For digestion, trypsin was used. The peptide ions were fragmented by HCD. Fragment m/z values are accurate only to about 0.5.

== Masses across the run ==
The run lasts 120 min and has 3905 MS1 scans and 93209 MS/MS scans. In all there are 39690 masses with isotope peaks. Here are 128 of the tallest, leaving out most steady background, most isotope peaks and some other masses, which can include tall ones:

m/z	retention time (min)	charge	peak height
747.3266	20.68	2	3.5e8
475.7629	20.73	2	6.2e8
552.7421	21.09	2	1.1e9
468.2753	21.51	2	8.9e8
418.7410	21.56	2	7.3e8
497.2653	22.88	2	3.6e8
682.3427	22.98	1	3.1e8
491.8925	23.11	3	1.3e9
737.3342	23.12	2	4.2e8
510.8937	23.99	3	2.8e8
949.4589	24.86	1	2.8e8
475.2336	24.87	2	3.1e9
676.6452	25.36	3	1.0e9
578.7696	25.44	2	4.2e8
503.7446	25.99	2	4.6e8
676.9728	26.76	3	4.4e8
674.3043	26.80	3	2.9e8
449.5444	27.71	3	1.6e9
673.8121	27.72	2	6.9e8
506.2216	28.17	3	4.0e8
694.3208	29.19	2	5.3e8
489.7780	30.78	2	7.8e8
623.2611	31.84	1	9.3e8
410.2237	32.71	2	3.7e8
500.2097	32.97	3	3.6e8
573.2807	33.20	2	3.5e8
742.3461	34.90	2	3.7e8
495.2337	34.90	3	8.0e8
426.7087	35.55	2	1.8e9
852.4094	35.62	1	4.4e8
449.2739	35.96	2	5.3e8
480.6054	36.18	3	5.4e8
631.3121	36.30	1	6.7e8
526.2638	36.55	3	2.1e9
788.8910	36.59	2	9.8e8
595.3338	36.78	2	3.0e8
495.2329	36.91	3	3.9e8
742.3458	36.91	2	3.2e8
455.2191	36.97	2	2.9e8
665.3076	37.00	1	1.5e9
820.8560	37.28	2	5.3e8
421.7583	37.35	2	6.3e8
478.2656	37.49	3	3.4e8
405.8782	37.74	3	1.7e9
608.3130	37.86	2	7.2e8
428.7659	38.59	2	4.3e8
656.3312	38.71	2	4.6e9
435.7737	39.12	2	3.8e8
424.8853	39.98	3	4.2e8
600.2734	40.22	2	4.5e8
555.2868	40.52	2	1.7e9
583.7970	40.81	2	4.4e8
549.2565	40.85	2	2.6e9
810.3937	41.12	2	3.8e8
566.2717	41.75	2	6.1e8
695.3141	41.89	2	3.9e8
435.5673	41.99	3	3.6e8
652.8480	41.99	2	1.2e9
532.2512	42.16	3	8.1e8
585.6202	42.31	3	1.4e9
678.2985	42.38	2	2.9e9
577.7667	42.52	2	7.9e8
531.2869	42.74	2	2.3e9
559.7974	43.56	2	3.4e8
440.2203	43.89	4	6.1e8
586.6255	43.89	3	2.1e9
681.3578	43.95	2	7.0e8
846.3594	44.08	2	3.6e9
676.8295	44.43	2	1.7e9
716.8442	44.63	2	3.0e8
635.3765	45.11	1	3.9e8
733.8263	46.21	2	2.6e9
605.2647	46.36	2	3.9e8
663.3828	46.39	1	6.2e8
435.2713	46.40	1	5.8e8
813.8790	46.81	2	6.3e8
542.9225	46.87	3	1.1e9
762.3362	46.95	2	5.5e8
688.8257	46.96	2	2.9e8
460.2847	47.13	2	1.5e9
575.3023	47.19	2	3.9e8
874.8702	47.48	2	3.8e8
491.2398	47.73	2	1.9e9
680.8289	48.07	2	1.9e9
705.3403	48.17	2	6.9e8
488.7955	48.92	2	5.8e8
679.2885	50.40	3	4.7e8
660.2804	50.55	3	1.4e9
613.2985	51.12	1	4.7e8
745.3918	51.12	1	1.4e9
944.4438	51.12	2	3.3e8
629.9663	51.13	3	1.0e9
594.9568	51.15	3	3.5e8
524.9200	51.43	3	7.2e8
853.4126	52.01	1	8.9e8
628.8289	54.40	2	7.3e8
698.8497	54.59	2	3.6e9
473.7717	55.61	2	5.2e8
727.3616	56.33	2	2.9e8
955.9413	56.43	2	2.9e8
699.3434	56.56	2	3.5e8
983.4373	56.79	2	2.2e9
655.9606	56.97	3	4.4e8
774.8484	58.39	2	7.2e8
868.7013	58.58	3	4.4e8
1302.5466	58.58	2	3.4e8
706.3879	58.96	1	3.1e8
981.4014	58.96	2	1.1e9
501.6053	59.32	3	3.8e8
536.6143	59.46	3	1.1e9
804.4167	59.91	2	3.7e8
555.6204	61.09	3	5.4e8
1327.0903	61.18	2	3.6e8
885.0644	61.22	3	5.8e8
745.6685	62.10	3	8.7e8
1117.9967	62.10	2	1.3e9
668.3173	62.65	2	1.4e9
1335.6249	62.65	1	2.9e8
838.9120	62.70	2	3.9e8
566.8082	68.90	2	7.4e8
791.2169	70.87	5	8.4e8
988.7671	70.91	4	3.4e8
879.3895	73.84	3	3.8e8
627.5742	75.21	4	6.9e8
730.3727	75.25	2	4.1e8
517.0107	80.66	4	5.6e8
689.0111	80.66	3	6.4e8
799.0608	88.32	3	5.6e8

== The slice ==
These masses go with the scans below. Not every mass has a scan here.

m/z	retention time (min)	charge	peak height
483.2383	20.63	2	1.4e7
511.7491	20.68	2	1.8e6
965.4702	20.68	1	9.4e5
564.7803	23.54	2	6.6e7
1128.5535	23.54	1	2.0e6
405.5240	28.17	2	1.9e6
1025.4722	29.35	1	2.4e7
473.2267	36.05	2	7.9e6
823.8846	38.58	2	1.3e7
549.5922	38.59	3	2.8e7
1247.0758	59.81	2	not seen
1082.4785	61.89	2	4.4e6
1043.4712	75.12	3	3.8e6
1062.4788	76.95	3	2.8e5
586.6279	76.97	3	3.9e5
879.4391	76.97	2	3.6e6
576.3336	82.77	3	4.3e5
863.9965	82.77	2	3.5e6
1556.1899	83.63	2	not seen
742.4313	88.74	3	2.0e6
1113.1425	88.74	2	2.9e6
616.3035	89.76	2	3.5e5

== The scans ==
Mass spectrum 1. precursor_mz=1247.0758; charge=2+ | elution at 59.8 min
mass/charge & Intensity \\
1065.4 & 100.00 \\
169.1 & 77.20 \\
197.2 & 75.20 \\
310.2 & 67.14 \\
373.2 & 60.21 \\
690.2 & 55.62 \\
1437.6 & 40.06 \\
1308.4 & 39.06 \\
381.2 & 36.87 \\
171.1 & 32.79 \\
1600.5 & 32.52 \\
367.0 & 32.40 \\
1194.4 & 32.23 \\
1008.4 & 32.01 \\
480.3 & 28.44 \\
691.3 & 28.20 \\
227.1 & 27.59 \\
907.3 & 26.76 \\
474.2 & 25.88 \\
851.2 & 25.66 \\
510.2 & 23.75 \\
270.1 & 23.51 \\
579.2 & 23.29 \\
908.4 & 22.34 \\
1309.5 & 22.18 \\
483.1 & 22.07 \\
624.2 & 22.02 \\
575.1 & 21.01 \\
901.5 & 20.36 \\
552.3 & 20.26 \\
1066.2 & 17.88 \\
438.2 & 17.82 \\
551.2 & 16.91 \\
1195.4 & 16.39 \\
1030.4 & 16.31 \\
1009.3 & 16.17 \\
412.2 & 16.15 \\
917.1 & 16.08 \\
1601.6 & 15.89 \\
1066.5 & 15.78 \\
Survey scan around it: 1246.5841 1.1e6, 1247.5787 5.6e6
Likeliest peptide: GLVPVLAENYENEGTGC(cam)TDTPEK (prob. 99%)
Peak annotations: 1065.4 y10; 373.2 y3; 690.2 y6; 1437.6 y13; 1308.4 y12; 171.1 b2; 1600.5 y14; 367.0 b4; 1194.4 y11; 1008.4 y9; 691.3 y6 iso1; 907.3 y8; 474.2 y4; 270.1 b3; 579.2 b6; 1309.5 y12 iso1; 438.2 a5; 551.2 a6; 1195.4 y11 iso1; 1009.3 y9 iso1; 1601.6 y14 iso1

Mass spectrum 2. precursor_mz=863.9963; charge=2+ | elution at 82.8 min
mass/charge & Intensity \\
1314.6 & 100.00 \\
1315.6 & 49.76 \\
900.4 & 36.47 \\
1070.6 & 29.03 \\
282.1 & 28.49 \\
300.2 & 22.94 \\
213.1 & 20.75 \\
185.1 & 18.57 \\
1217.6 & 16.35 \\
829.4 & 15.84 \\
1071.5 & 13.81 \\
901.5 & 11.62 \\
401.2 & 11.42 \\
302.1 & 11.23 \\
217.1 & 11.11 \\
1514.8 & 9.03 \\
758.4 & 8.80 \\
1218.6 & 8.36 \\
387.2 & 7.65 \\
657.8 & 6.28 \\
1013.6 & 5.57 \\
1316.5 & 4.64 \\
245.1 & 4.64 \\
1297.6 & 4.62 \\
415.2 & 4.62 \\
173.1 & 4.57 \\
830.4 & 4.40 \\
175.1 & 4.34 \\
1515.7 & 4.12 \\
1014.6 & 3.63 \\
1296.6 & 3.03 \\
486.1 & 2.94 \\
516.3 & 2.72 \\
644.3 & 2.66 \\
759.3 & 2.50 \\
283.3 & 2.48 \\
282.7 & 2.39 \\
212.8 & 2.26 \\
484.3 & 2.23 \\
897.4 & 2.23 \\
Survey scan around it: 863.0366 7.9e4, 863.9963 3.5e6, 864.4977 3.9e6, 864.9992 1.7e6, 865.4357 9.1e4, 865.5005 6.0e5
Likeliest peptide: LVSLPFGIAANQDLIR (prob. 99%)
Peak annotations: 1314.6 y12; 1315.6 y12 iso1; 900.4 y8; 1070.6 y10; 282.1 b3-H2O; 300.2 b3; 213.1 b2; 185.1 a2; 1217.6 y11; 829.4 y7; 1071.5 y10 iso1; 901.5 y8 iso1; 401.2 y3; 1514.8 y14; 758.4 y6; 1218.6 y11 iso1; 657.8 y12++; 1013.6 y9; 1297.6 y12-NH3; 830.4 y7 iso1; 175.1 y1; 1515.7 y14 iso1; 1014.6 y9 iso1; 1296.6 y12-H2O; 516.3 y4; 644.3 y5; 759.3 y6 iso1

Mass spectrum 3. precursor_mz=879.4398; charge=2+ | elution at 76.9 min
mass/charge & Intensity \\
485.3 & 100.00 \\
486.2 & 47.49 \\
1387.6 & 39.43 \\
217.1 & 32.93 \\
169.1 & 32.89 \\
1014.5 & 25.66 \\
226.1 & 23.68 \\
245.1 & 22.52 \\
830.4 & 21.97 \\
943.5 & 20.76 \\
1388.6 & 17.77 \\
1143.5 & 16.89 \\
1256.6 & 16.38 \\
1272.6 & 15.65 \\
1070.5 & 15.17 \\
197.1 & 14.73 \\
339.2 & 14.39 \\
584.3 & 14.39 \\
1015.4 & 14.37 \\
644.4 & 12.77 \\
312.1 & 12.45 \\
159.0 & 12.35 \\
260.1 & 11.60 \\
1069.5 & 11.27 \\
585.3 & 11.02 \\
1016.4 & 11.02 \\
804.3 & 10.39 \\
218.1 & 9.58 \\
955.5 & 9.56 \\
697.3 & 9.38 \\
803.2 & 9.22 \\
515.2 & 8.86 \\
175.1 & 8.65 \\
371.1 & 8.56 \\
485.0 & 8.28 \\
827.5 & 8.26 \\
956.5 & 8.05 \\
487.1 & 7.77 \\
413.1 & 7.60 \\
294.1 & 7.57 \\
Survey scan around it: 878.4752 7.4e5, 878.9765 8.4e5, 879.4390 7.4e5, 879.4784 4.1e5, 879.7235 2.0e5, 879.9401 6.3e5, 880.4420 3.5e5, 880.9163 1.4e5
Likeliest peptide: SSPVDEEALWEQLVR (prob. 99%)
Peak annotations: 1387.6 y11; 1014.5 y8; 830.4 y6; 943.5 y7; 1388.6 y11 iso1; 1143.5 y9; 1272.6 y10; 1015.4 y8 iso1; 644.4 y5; 159.0 Imm-W; 515.2 y4; 175.1 y1 or b2; 371.1 b4

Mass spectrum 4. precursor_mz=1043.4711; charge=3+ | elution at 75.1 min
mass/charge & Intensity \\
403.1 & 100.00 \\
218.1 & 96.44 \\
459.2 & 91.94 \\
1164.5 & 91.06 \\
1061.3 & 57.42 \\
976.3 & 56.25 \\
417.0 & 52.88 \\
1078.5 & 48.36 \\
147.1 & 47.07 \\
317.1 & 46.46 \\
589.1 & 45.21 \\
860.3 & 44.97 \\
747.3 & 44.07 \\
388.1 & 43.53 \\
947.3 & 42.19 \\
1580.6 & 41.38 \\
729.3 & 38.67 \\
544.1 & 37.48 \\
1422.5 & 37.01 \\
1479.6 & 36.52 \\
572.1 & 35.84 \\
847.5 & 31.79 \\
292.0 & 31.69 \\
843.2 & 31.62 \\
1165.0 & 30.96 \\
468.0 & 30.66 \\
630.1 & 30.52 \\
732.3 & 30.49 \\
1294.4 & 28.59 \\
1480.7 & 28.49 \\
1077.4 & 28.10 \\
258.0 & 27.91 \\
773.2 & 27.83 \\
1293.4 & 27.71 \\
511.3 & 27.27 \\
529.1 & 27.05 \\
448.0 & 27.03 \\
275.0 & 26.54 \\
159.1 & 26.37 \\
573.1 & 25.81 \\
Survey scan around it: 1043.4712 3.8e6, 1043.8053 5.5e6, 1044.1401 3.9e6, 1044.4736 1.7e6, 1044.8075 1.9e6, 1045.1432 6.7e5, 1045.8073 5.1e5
Likeliest peptide: C(cam)NQWSALSGGILTC(cam)TGEESTEDC(cam)IAAVAK (prob. 99%)
Peak annotations: 403.1 b3; 218.1 y2; 459.2 y5; 1164.5 y11; 1061.3 b10; 976.3 y9; 147.1 y1; 317.1 y3; 589.1 b4; 860.3 b7; 747.3 b6; 388.1 y4; 947.3 b8; 1580.6 y15; 1422.5 y13; 1479.6 y14; 572.1 b4-NH3 or y6; 847.5 y8; 843.2 b7-NH3; 732.3 y7; 1480.7 y14 iso1; 1077.4 y10; 258.0 b2-NH3; 1293.4 y12; 275.0 b2; 159.1 Imm-W

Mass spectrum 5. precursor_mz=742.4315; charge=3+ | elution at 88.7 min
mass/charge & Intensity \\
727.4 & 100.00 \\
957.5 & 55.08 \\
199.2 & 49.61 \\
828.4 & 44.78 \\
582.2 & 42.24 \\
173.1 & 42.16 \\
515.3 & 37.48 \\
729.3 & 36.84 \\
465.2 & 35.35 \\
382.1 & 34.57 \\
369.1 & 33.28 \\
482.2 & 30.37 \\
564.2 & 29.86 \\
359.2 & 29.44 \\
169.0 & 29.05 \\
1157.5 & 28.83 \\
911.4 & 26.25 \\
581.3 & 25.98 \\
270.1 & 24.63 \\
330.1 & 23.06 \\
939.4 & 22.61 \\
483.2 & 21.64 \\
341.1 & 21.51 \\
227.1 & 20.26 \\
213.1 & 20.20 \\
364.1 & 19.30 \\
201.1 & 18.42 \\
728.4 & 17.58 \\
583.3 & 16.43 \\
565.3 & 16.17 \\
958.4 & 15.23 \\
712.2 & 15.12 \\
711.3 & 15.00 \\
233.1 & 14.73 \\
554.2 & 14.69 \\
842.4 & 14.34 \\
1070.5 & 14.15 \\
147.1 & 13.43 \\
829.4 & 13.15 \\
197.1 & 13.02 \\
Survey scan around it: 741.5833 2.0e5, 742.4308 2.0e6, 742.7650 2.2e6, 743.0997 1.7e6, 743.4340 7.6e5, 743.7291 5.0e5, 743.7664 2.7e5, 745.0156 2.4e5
Likeliest peptide: LLPVGQTVFISIETPDGVLVK (prob. 90%)
Peak annotations: 727.4 y7; 957.5 y9; 199.2 a2; 828.4 y8; 515.3 y5; 359.2 y3; 1157.5 y11; 939.4 y9-H2O; 341.1 y3-H2O; 227.1 b2; 364.1 y7++; 728.4 y7 iso1; 958.4 y9 iso1; 1070.5 y10; 147.1 y1; 829.4 y8 iso1

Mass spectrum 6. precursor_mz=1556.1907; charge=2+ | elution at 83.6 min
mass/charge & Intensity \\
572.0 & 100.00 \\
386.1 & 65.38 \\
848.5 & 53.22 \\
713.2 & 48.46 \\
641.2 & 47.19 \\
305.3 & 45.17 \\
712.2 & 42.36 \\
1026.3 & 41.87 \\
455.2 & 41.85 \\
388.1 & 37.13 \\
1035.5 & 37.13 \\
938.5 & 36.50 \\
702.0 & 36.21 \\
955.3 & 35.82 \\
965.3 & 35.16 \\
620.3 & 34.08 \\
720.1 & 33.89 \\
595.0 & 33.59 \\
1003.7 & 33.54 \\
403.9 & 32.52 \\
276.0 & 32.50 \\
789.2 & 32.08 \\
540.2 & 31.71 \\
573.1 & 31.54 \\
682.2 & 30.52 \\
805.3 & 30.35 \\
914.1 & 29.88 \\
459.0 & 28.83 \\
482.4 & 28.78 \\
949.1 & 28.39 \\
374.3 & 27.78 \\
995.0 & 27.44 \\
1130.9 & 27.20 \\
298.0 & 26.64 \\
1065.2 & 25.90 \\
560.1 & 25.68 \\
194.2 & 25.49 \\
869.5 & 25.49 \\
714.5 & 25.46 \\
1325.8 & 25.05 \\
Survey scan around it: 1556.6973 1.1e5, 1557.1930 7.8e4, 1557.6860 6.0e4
Likeliest peptide: C(pyrocam)NQWSALSGGILTC(cam)TGEESTEDC(cam)IAAVAK (prob. 40%)
Peak annotations: 572.0 b4; 386.1 b3; 641.2 b5-H2O; 712.2 b6-H2O; 1026.3 b10-H2O; 388.1 y4; 573.1 b4 iso1; 459.0 y5

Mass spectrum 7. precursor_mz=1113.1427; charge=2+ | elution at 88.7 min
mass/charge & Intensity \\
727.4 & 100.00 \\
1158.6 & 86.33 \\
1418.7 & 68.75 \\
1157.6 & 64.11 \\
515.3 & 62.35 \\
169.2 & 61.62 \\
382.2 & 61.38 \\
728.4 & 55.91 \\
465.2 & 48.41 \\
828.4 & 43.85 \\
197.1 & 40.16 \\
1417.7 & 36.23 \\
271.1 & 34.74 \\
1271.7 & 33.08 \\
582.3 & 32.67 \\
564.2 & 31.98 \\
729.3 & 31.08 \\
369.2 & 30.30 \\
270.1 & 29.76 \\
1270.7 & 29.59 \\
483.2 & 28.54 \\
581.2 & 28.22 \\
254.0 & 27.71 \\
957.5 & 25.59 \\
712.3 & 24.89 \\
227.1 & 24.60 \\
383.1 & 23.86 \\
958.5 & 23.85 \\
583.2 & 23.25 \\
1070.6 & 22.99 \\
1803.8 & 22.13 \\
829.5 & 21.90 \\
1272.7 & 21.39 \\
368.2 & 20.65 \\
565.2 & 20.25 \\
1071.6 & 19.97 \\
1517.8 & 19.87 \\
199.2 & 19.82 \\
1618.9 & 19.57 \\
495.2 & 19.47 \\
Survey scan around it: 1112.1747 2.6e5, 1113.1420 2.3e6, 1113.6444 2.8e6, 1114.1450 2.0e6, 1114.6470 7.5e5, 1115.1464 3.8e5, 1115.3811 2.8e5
The same neutral mass as scan 5, at another charge and at about the same time. Shared peaks include scan 5's b2, y5, y7, y8, y9, y10 and y11.
Likeliest peptide: LLPVGQTVFISIETPDGVLVK (prob. 90%)
Peak annotations: 727.4 y7; 1157.6 y11; 515.3 y5; 728.4 y7 iso1; 828.4 y8; 1417.7 y13; 1270.7 y12; 957.5 y9; 227.1 b2; 1070.6 y10; 829.5 y8 iso1; 199.2 a2

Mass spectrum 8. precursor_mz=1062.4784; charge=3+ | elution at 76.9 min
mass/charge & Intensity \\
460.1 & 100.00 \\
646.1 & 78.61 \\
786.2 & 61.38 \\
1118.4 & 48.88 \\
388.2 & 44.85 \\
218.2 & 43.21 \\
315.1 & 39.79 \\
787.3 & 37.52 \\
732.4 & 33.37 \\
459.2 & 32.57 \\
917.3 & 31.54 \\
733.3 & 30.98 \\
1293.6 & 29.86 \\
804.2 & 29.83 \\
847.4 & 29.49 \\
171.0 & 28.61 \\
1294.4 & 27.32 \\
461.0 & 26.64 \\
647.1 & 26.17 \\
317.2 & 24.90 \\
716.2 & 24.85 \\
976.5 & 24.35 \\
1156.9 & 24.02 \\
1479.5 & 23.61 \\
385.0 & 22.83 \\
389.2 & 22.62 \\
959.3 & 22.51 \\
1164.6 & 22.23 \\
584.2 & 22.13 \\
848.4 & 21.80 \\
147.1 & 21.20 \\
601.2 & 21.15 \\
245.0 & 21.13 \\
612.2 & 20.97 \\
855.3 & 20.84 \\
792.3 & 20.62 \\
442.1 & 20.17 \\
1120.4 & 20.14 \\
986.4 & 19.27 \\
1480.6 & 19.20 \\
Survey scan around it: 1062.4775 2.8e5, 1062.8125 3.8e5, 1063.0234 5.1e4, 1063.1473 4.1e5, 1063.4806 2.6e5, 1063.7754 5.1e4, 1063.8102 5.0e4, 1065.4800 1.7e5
Compared with scan 4, the neutral mass is about 57.02 Da heavier. The peaks in common include scan 4's y4, y5, y7, y8, y9, y11, y12 and y14. Moved by the same mass: scan 4's b3 to 460.1, b4 to 646.1, b6 to 804.2, b7 to 917.3, b10 to 1118.4.
Likeliest peptide: (cam)-C(cam)NQWSALSGGILTC(cam)TGEESTEDC(cam)IAAVAK (prob. 70%)
Peak annotations: 460.1 b3; 646.1 b4; 786.2 b6-H2O; 1118.4 b10; 388.2 y4; 218.2 y2; 315.1 b2-NH3; 787.3 b6-H2O iso1; 732.4 y7; 459.2 y5; 917.3 b7; 1293.6 y12; 804.2 b6; 847.4 y8; 1294.4 y12 iso1; 461.0 b3 iso1; 647.1 b4 iso1; 317.2 y3; 716.2 b5-NH3; 976.5 y9; 1479.5 y14; 959.3 y9-NH3; 1164.6 y11; 147.1 y1; 442.1 b3-H2O; 986.4 b8-H2O; 1480.6 y14 iso1

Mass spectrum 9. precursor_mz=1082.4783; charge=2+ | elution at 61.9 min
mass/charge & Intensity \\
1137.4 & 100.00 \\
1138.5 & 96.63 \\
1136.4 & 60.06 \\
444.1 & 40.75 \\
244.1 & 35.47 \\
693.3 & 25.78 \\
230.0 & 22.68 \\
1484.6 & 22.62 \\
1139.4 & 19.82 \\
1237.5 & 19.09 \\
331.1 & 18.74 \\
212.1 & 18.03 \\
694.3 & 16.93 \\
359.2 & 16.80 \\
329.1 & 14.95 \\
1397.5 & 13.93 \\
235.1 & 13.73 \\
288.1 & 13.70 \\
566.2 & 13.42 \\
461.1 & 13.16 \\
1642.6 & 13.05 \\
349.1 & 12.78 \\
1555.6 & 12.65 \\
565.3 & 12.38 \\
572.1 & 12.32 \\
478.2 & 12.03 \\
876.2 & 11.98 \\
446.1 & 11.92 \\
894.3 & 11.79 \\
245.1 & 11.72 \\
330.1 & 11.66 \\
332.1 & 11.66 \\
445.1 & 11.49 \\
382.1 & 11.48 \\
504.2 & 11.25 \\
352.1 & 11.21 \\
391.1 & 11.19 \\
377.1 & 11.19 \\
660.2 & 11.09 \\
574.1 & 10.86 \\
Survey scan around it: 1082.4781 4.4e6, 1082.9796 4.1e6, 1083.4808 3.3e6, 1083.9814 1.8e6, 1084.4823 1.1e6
Likeliest peptide: AASFFSASC(cam)VPC(cam)ADQSSFPK (prob. 90%)
Peak annotations: 1136.4 y10; 244.1 y2; 693.3 y6; 230.0 b3; 212.1 b3-H2O; 359.2 b4-H2O; 461.1 y4-NH3; 349.1 a4; 565.3 y5; 478.2 y4; 894.3 y16++; 391.1 y3; 377.1 b4

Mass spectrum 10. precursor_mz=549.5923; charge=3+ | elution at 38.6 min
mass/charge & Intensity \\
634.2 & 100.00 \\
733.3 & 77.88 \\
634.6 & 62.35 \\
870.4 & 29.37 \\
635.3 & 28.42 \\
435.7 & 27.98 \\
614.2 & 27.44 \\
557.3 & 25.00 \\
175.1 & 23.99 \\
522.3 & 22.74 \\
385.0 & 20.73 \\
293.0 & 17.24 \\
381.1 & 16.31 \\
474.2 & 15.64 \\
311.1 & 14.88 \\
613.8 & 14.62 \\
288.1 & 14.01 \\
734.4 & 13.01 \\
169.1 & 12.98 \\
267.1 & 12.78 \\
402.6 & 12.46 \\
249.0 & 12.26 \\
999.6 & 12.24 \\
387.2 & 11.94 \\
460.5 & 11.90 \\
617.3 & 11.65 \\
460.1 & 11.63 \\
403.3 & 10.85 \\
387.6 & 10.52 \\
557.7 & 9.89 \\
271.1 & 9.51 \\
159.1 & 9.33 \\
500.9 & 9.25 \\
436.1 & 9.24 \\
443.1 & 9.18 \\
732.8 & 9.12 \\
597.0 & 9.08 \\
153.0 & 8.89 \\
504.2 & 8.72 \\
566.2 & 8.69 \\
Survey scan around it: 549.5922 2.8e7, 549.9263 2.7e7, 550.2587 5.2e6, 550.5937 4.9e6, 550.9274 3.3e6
Likeliest peptide: EGSM(ox)LNEHVC(cam)SVIR (prob. 99%)
Peak annotations: 634.2 y5; 733.3 y6; 870.4 y7; 435.7 y7++; 614.2 y10++; 557.3 y9++; 175.1 y1; 474.2 y4; 288.1 y2; 734.4 y6 iso1; 999.6 y8; 387.2 y3; 617.3 y5-NH3; 271.1 y2-NH3; 159.1 a2

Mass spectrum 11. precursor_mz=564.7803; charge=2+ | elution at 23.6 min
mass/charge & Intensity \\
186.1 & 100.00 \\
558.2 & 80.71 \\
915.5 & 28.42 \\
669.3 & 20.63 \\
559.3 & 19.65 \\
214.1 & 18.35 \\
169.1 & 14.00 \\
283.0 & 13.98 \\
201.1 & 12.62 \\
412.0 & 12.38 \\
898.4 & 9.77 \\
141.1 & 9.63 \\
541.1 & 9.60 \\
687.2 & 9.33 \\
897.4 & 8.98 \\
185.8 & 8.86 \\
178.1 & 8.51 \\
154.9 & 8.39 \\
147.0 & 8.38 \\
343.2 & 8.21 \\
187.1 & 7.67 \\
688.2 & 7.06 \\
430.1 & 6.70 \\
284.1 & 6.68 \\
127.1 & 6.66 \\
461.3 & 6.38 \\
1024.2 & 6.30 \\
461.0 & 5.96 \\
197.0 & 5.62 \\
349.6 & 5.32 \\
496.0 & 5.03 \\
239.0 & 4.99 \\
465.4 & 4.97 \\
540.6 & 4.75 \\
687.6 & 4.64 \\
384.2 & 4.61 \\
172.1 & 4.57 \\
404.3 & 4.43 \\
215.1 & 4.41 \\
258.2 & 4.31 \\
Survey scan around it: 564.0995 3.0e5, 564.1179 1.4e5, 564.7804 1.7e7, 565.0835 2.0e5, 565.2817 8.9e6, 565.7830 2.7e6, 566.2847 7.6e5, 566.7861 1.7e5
Likeliest peptide: NVEVEPGQEK (prob. 99%)
Peak annotations: 186.1 a2; 558.2 y5; 915.5 y8; 669.3 y6-H2O; 559.3 y5 iso1; 214.1 b2; 898.4 y8-NH3; 687.2 y6; 897.4 y8-H2O; 147.0 y1; 343.2 b3; 461.3 y4; 197.0 b2-NH3; 404.3 y3; 258.2 y2-H2O

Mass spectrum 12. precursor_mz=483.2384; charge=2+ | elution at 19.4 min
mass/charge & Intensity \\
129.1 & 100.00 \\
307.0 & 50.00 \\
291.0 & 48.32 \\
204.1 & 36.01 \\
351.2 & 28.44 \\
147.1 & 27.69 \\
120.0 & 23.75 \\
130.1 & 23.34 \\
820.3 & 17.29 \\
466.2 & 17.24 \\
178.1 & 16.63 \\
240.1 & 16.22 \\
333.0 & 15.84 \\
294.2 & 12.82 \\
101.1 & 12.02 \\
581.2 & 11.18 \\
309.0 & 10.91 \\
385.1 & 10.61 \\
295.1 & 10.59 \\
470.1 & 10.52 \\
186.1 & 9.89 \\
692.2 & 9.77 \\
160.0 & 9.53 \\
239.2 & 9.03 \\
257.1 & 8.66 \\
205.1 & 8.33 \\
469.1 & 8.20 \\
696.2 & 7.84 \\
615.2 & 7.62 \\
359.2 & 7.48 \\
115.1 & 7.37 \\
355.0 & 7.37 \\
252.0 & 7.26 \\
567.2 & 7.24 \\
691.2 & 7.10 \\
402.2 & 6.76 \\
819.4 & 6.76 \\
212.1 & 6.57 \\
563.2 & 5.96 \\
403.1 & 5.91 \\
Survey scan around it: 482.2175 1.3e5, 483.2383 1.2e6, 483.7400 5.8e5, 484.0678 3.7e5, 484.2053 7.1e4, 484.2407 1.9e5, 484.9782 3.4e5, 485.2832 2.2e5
Likeliest peptide: KQQDDFGK (prob. 99%)
Peak annotations: 129.1 y1-H2O; 291.0 y5++; 204.1 y2; 351.2 y3; 147.1 y1; 120.0 Imm-F; 820.3 y7-NH3; 466.2 y4; 240.1 b2-NH3; 101.1 a1; 581.2 y5; 385.1 b3; 186.1 y2-H2O; 692.2 y6-NH3; 239.2 b2-H2O; 257.1 b2; 615.2 b5; 355.0 y6++; 691.2 y6-H2O; 563.2 y5-H2O

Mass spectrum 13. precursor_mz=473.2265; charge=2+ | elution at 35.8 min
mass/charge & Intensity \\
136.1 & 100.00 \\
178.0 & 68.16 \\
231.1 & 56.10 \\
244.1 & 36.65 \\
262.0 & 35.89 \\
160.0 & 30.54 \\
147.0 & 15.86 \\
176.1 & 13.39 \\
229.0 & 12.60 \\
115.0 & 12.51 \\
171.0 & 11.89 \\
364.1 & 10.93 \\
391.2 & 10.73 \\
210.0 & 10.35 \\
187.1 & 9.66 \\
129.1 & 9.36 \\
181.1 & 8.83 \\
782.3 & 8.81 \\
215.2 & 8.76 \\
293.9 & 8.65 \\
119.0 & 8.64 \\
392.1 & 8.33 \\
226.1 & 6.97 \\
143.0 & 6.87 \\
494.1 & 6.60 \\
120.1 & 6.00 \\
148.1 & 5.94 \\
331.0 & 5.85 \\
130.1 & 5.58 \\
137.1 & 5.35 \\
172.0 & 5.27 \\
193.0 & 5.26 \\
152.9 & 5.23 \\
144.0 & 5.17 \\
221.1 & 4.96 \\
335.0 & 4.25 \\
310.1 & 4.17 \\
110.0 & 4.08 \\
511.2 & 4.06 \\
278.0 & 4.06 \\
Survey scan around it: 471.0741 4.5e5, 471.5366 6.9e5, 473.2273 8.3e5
Likeliest peptide: YGGNYFPK (prob. 99%)
Peak annotations: 244.1 y2; 147.0 y1; 364.1 a4; 391.2 y3; 129.1 y1-H2O; 782.3 y7; 226.1 y2-H2O; 120.1 Imm-F; 193.0 a2; 221.1 b2; 278.0 b3

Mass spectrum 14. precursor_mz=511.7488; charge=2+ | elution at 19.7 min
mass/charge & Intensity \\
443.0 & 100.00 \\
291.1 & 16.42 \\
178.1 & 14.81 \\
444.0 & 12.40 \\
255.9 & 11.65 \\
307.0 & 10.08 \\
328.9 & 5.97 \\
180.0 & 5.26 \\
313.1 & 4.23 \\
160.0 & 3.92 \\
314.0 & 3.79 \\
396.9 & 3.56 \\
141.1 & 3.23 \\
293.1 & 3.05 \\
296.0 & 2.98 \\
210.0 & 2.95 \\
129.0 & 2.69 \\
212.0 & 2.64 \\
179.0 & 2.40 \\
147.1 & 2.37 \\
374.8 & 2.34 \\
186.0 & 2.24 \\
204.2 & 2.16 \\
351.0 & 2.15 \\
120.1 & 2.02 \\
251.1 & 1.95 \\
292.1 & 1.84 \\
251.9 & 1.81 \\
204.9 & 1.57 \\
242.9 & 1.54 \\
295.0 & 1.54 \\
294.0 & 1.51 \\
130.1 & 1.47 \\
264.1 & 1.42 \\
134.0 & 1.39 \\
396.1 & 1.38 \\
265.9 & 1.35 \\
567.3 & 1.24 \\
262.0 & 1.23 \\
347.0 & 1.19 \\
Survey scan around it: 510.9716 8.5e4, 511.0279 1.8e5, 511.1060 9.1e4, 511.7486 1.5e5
Likeliest peptide: (cam)-KQQDDFGK (prob. 20%); else K(cam)QQDDFGK (prob. 10%)
Peak annotations (first sequence): 291.1 y5++; 296.0 b2-H2O; 129.0 y1-H2O; 147.1 y1; 204.2 y2; 351.0 y3; 120.1 Imm-F

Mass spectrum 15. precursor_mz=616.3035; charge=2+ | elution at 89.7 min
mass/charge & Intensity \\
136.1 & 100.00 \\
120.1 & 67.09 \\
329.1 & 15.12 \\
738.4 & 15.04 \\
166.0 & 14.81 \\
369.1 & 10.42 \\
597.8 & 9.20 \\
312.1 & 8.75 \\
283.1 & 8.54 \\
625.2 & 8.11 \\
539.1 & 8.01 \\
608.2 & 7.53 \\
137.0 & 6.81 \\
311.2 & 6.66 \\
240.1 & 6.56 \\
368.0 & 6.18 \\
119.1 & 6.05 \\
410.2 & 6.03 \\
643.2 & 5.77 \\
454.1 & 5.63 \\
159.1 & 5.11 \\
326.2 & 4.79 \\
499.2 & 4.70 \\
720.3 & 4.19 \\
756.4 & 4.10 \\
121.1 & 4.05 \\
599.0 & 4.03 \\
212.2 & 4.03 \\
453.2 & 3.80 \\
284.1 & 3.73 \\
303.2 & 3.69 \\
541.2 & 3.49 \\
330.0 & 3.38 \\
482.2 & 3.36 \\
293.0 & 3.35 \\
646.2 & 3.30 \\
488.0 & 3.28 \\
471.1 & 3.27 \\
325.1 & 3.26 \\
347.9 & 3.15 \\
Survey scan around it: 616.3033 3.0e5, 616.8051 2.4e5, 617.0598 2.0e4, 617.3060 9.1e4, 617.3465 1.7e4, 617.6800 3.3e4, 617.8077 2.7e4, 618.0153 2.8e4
Likeliest peptide: QEAGLGSLFYF (prob. 99%)
Peak annotations: 136.1 Imm-Y; 120.1 Imm-F; 329.1 y2 or b3; 738.4 b8-H2O; 166.0 y1; 369.1 b4-NH3; 312.1 b3-NH3; 625.2 b7-H2O; 539.1 b6-NH3; 240.1 b2-H2O; 643.2 b7; 499.2 b5; 756.4 b8; 482.2 b5-NH3

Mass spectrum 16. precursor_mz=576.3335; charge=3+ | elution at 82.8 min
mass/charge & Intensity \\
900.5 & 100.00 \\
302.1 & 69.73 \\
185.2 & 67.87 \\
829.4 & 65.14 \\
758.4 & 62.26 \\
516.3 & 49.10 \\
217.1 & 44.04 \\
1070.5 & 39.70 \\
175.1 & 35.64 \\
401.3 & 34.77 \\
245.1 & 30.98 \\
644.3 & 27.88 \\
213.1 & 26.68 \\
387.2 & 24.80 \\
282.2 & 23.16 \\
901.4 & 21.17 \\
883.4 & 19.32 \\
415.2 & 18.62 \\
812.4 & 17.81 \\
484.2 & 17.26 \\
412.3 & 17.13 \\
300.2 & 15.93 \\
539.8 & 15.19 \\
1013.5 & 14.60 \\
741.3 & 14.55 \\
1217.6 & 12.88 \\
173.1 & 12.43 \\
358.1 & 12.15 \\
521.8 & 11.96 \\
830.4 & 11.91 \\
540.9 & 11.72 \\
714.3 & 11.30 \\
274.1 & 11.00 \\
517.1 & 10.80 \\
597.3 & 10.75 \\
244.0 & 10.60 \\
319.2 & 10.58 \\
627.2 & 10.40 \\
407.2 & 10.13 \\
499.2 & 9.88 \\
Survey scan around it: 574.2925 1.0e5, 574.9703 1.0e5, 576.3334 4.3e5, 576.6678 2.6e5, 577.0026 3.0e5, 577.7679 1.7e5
The same neutral mass as scan 2, at another charge and at about the same time. Recurring here: scan 2's y4, y5, y6, y7, y8, y9, y10 and y11.
Likeliest peptide: LVSLPFGIAANQDLIR (prob. 99%)
Peak annotations: 900.5 y8; 185.2 a2; 829.4 y7; 758.4 y6; 516.3 y4; 1070.5 y10; 175.1 y1; 401.3 y3; 644.3 y5; 213.1 b2; 282.2 b3-H2O; 901.4 y8 iso1; 415.2 y7++; 812.4 y7-NH3; 300.2 b3; 1013.5 y9; 741.3 y6-NH3; 1217.6 y11; 830.4 y7 iso1; 714.3 b7 or y13++; 517.1 y4 iso1; 597.3 b12-H2O++; 627.2 y5-NH3

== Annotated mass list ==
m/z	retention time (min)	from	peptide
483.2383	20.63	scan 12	KQQDDFGK
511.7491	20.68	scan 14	(cam)-KQQDDFGK (only a guess)
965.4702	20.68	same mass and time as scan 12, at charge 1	KQQDDFGK
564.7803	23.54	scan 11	NVEVEPGQEK
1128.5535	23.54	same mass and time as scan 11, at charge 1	NVEVEPGQEK
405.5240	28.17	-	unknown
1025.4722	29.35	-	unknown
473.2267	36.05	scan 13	YGGNYFPK
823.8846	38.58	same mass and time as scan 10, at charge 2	EGSM(ox)LNEHVC(cam)SVIR
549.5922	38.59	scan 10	EGSM(ox)LNEHVC(cam)SVIR
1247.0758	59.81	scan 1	GLVPVLAENYENEGTGC(cam)TDTPEK
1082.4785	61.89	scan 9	AASFFSASC(cam)VPC(cam)ADQSSFPK
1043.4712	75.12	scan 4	C(cam)NQWSALSGGILTC(cam)TGEESTEDC(cam)IAAVAK
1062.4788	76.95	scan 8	(cam)-C(cam)NQWSALSGGILTC(cam)TGEESTEDC(cam)IAAVAK (uncertain)
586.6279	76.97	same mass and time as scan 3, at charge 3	SSPVDEEALWEQLVR
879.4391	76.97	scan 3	SSPVDEEALWEQLVR
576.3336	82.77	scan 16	LVSLPFGIAANQDLIR
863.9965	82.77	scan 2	LVSLPFGIAANQDLIR
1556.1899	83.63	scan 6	C(pyrocam)NQWSALSGGILTC(cam)TGEESTEDC(cam)IAAVAK (only a guess)
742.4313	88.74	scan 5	LLPVGQTVFISIETPDGVLVK
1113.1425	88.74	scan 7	LLPVGQTVFISIETPDGVLVK
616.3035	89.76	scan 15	QEAGLGSLFYF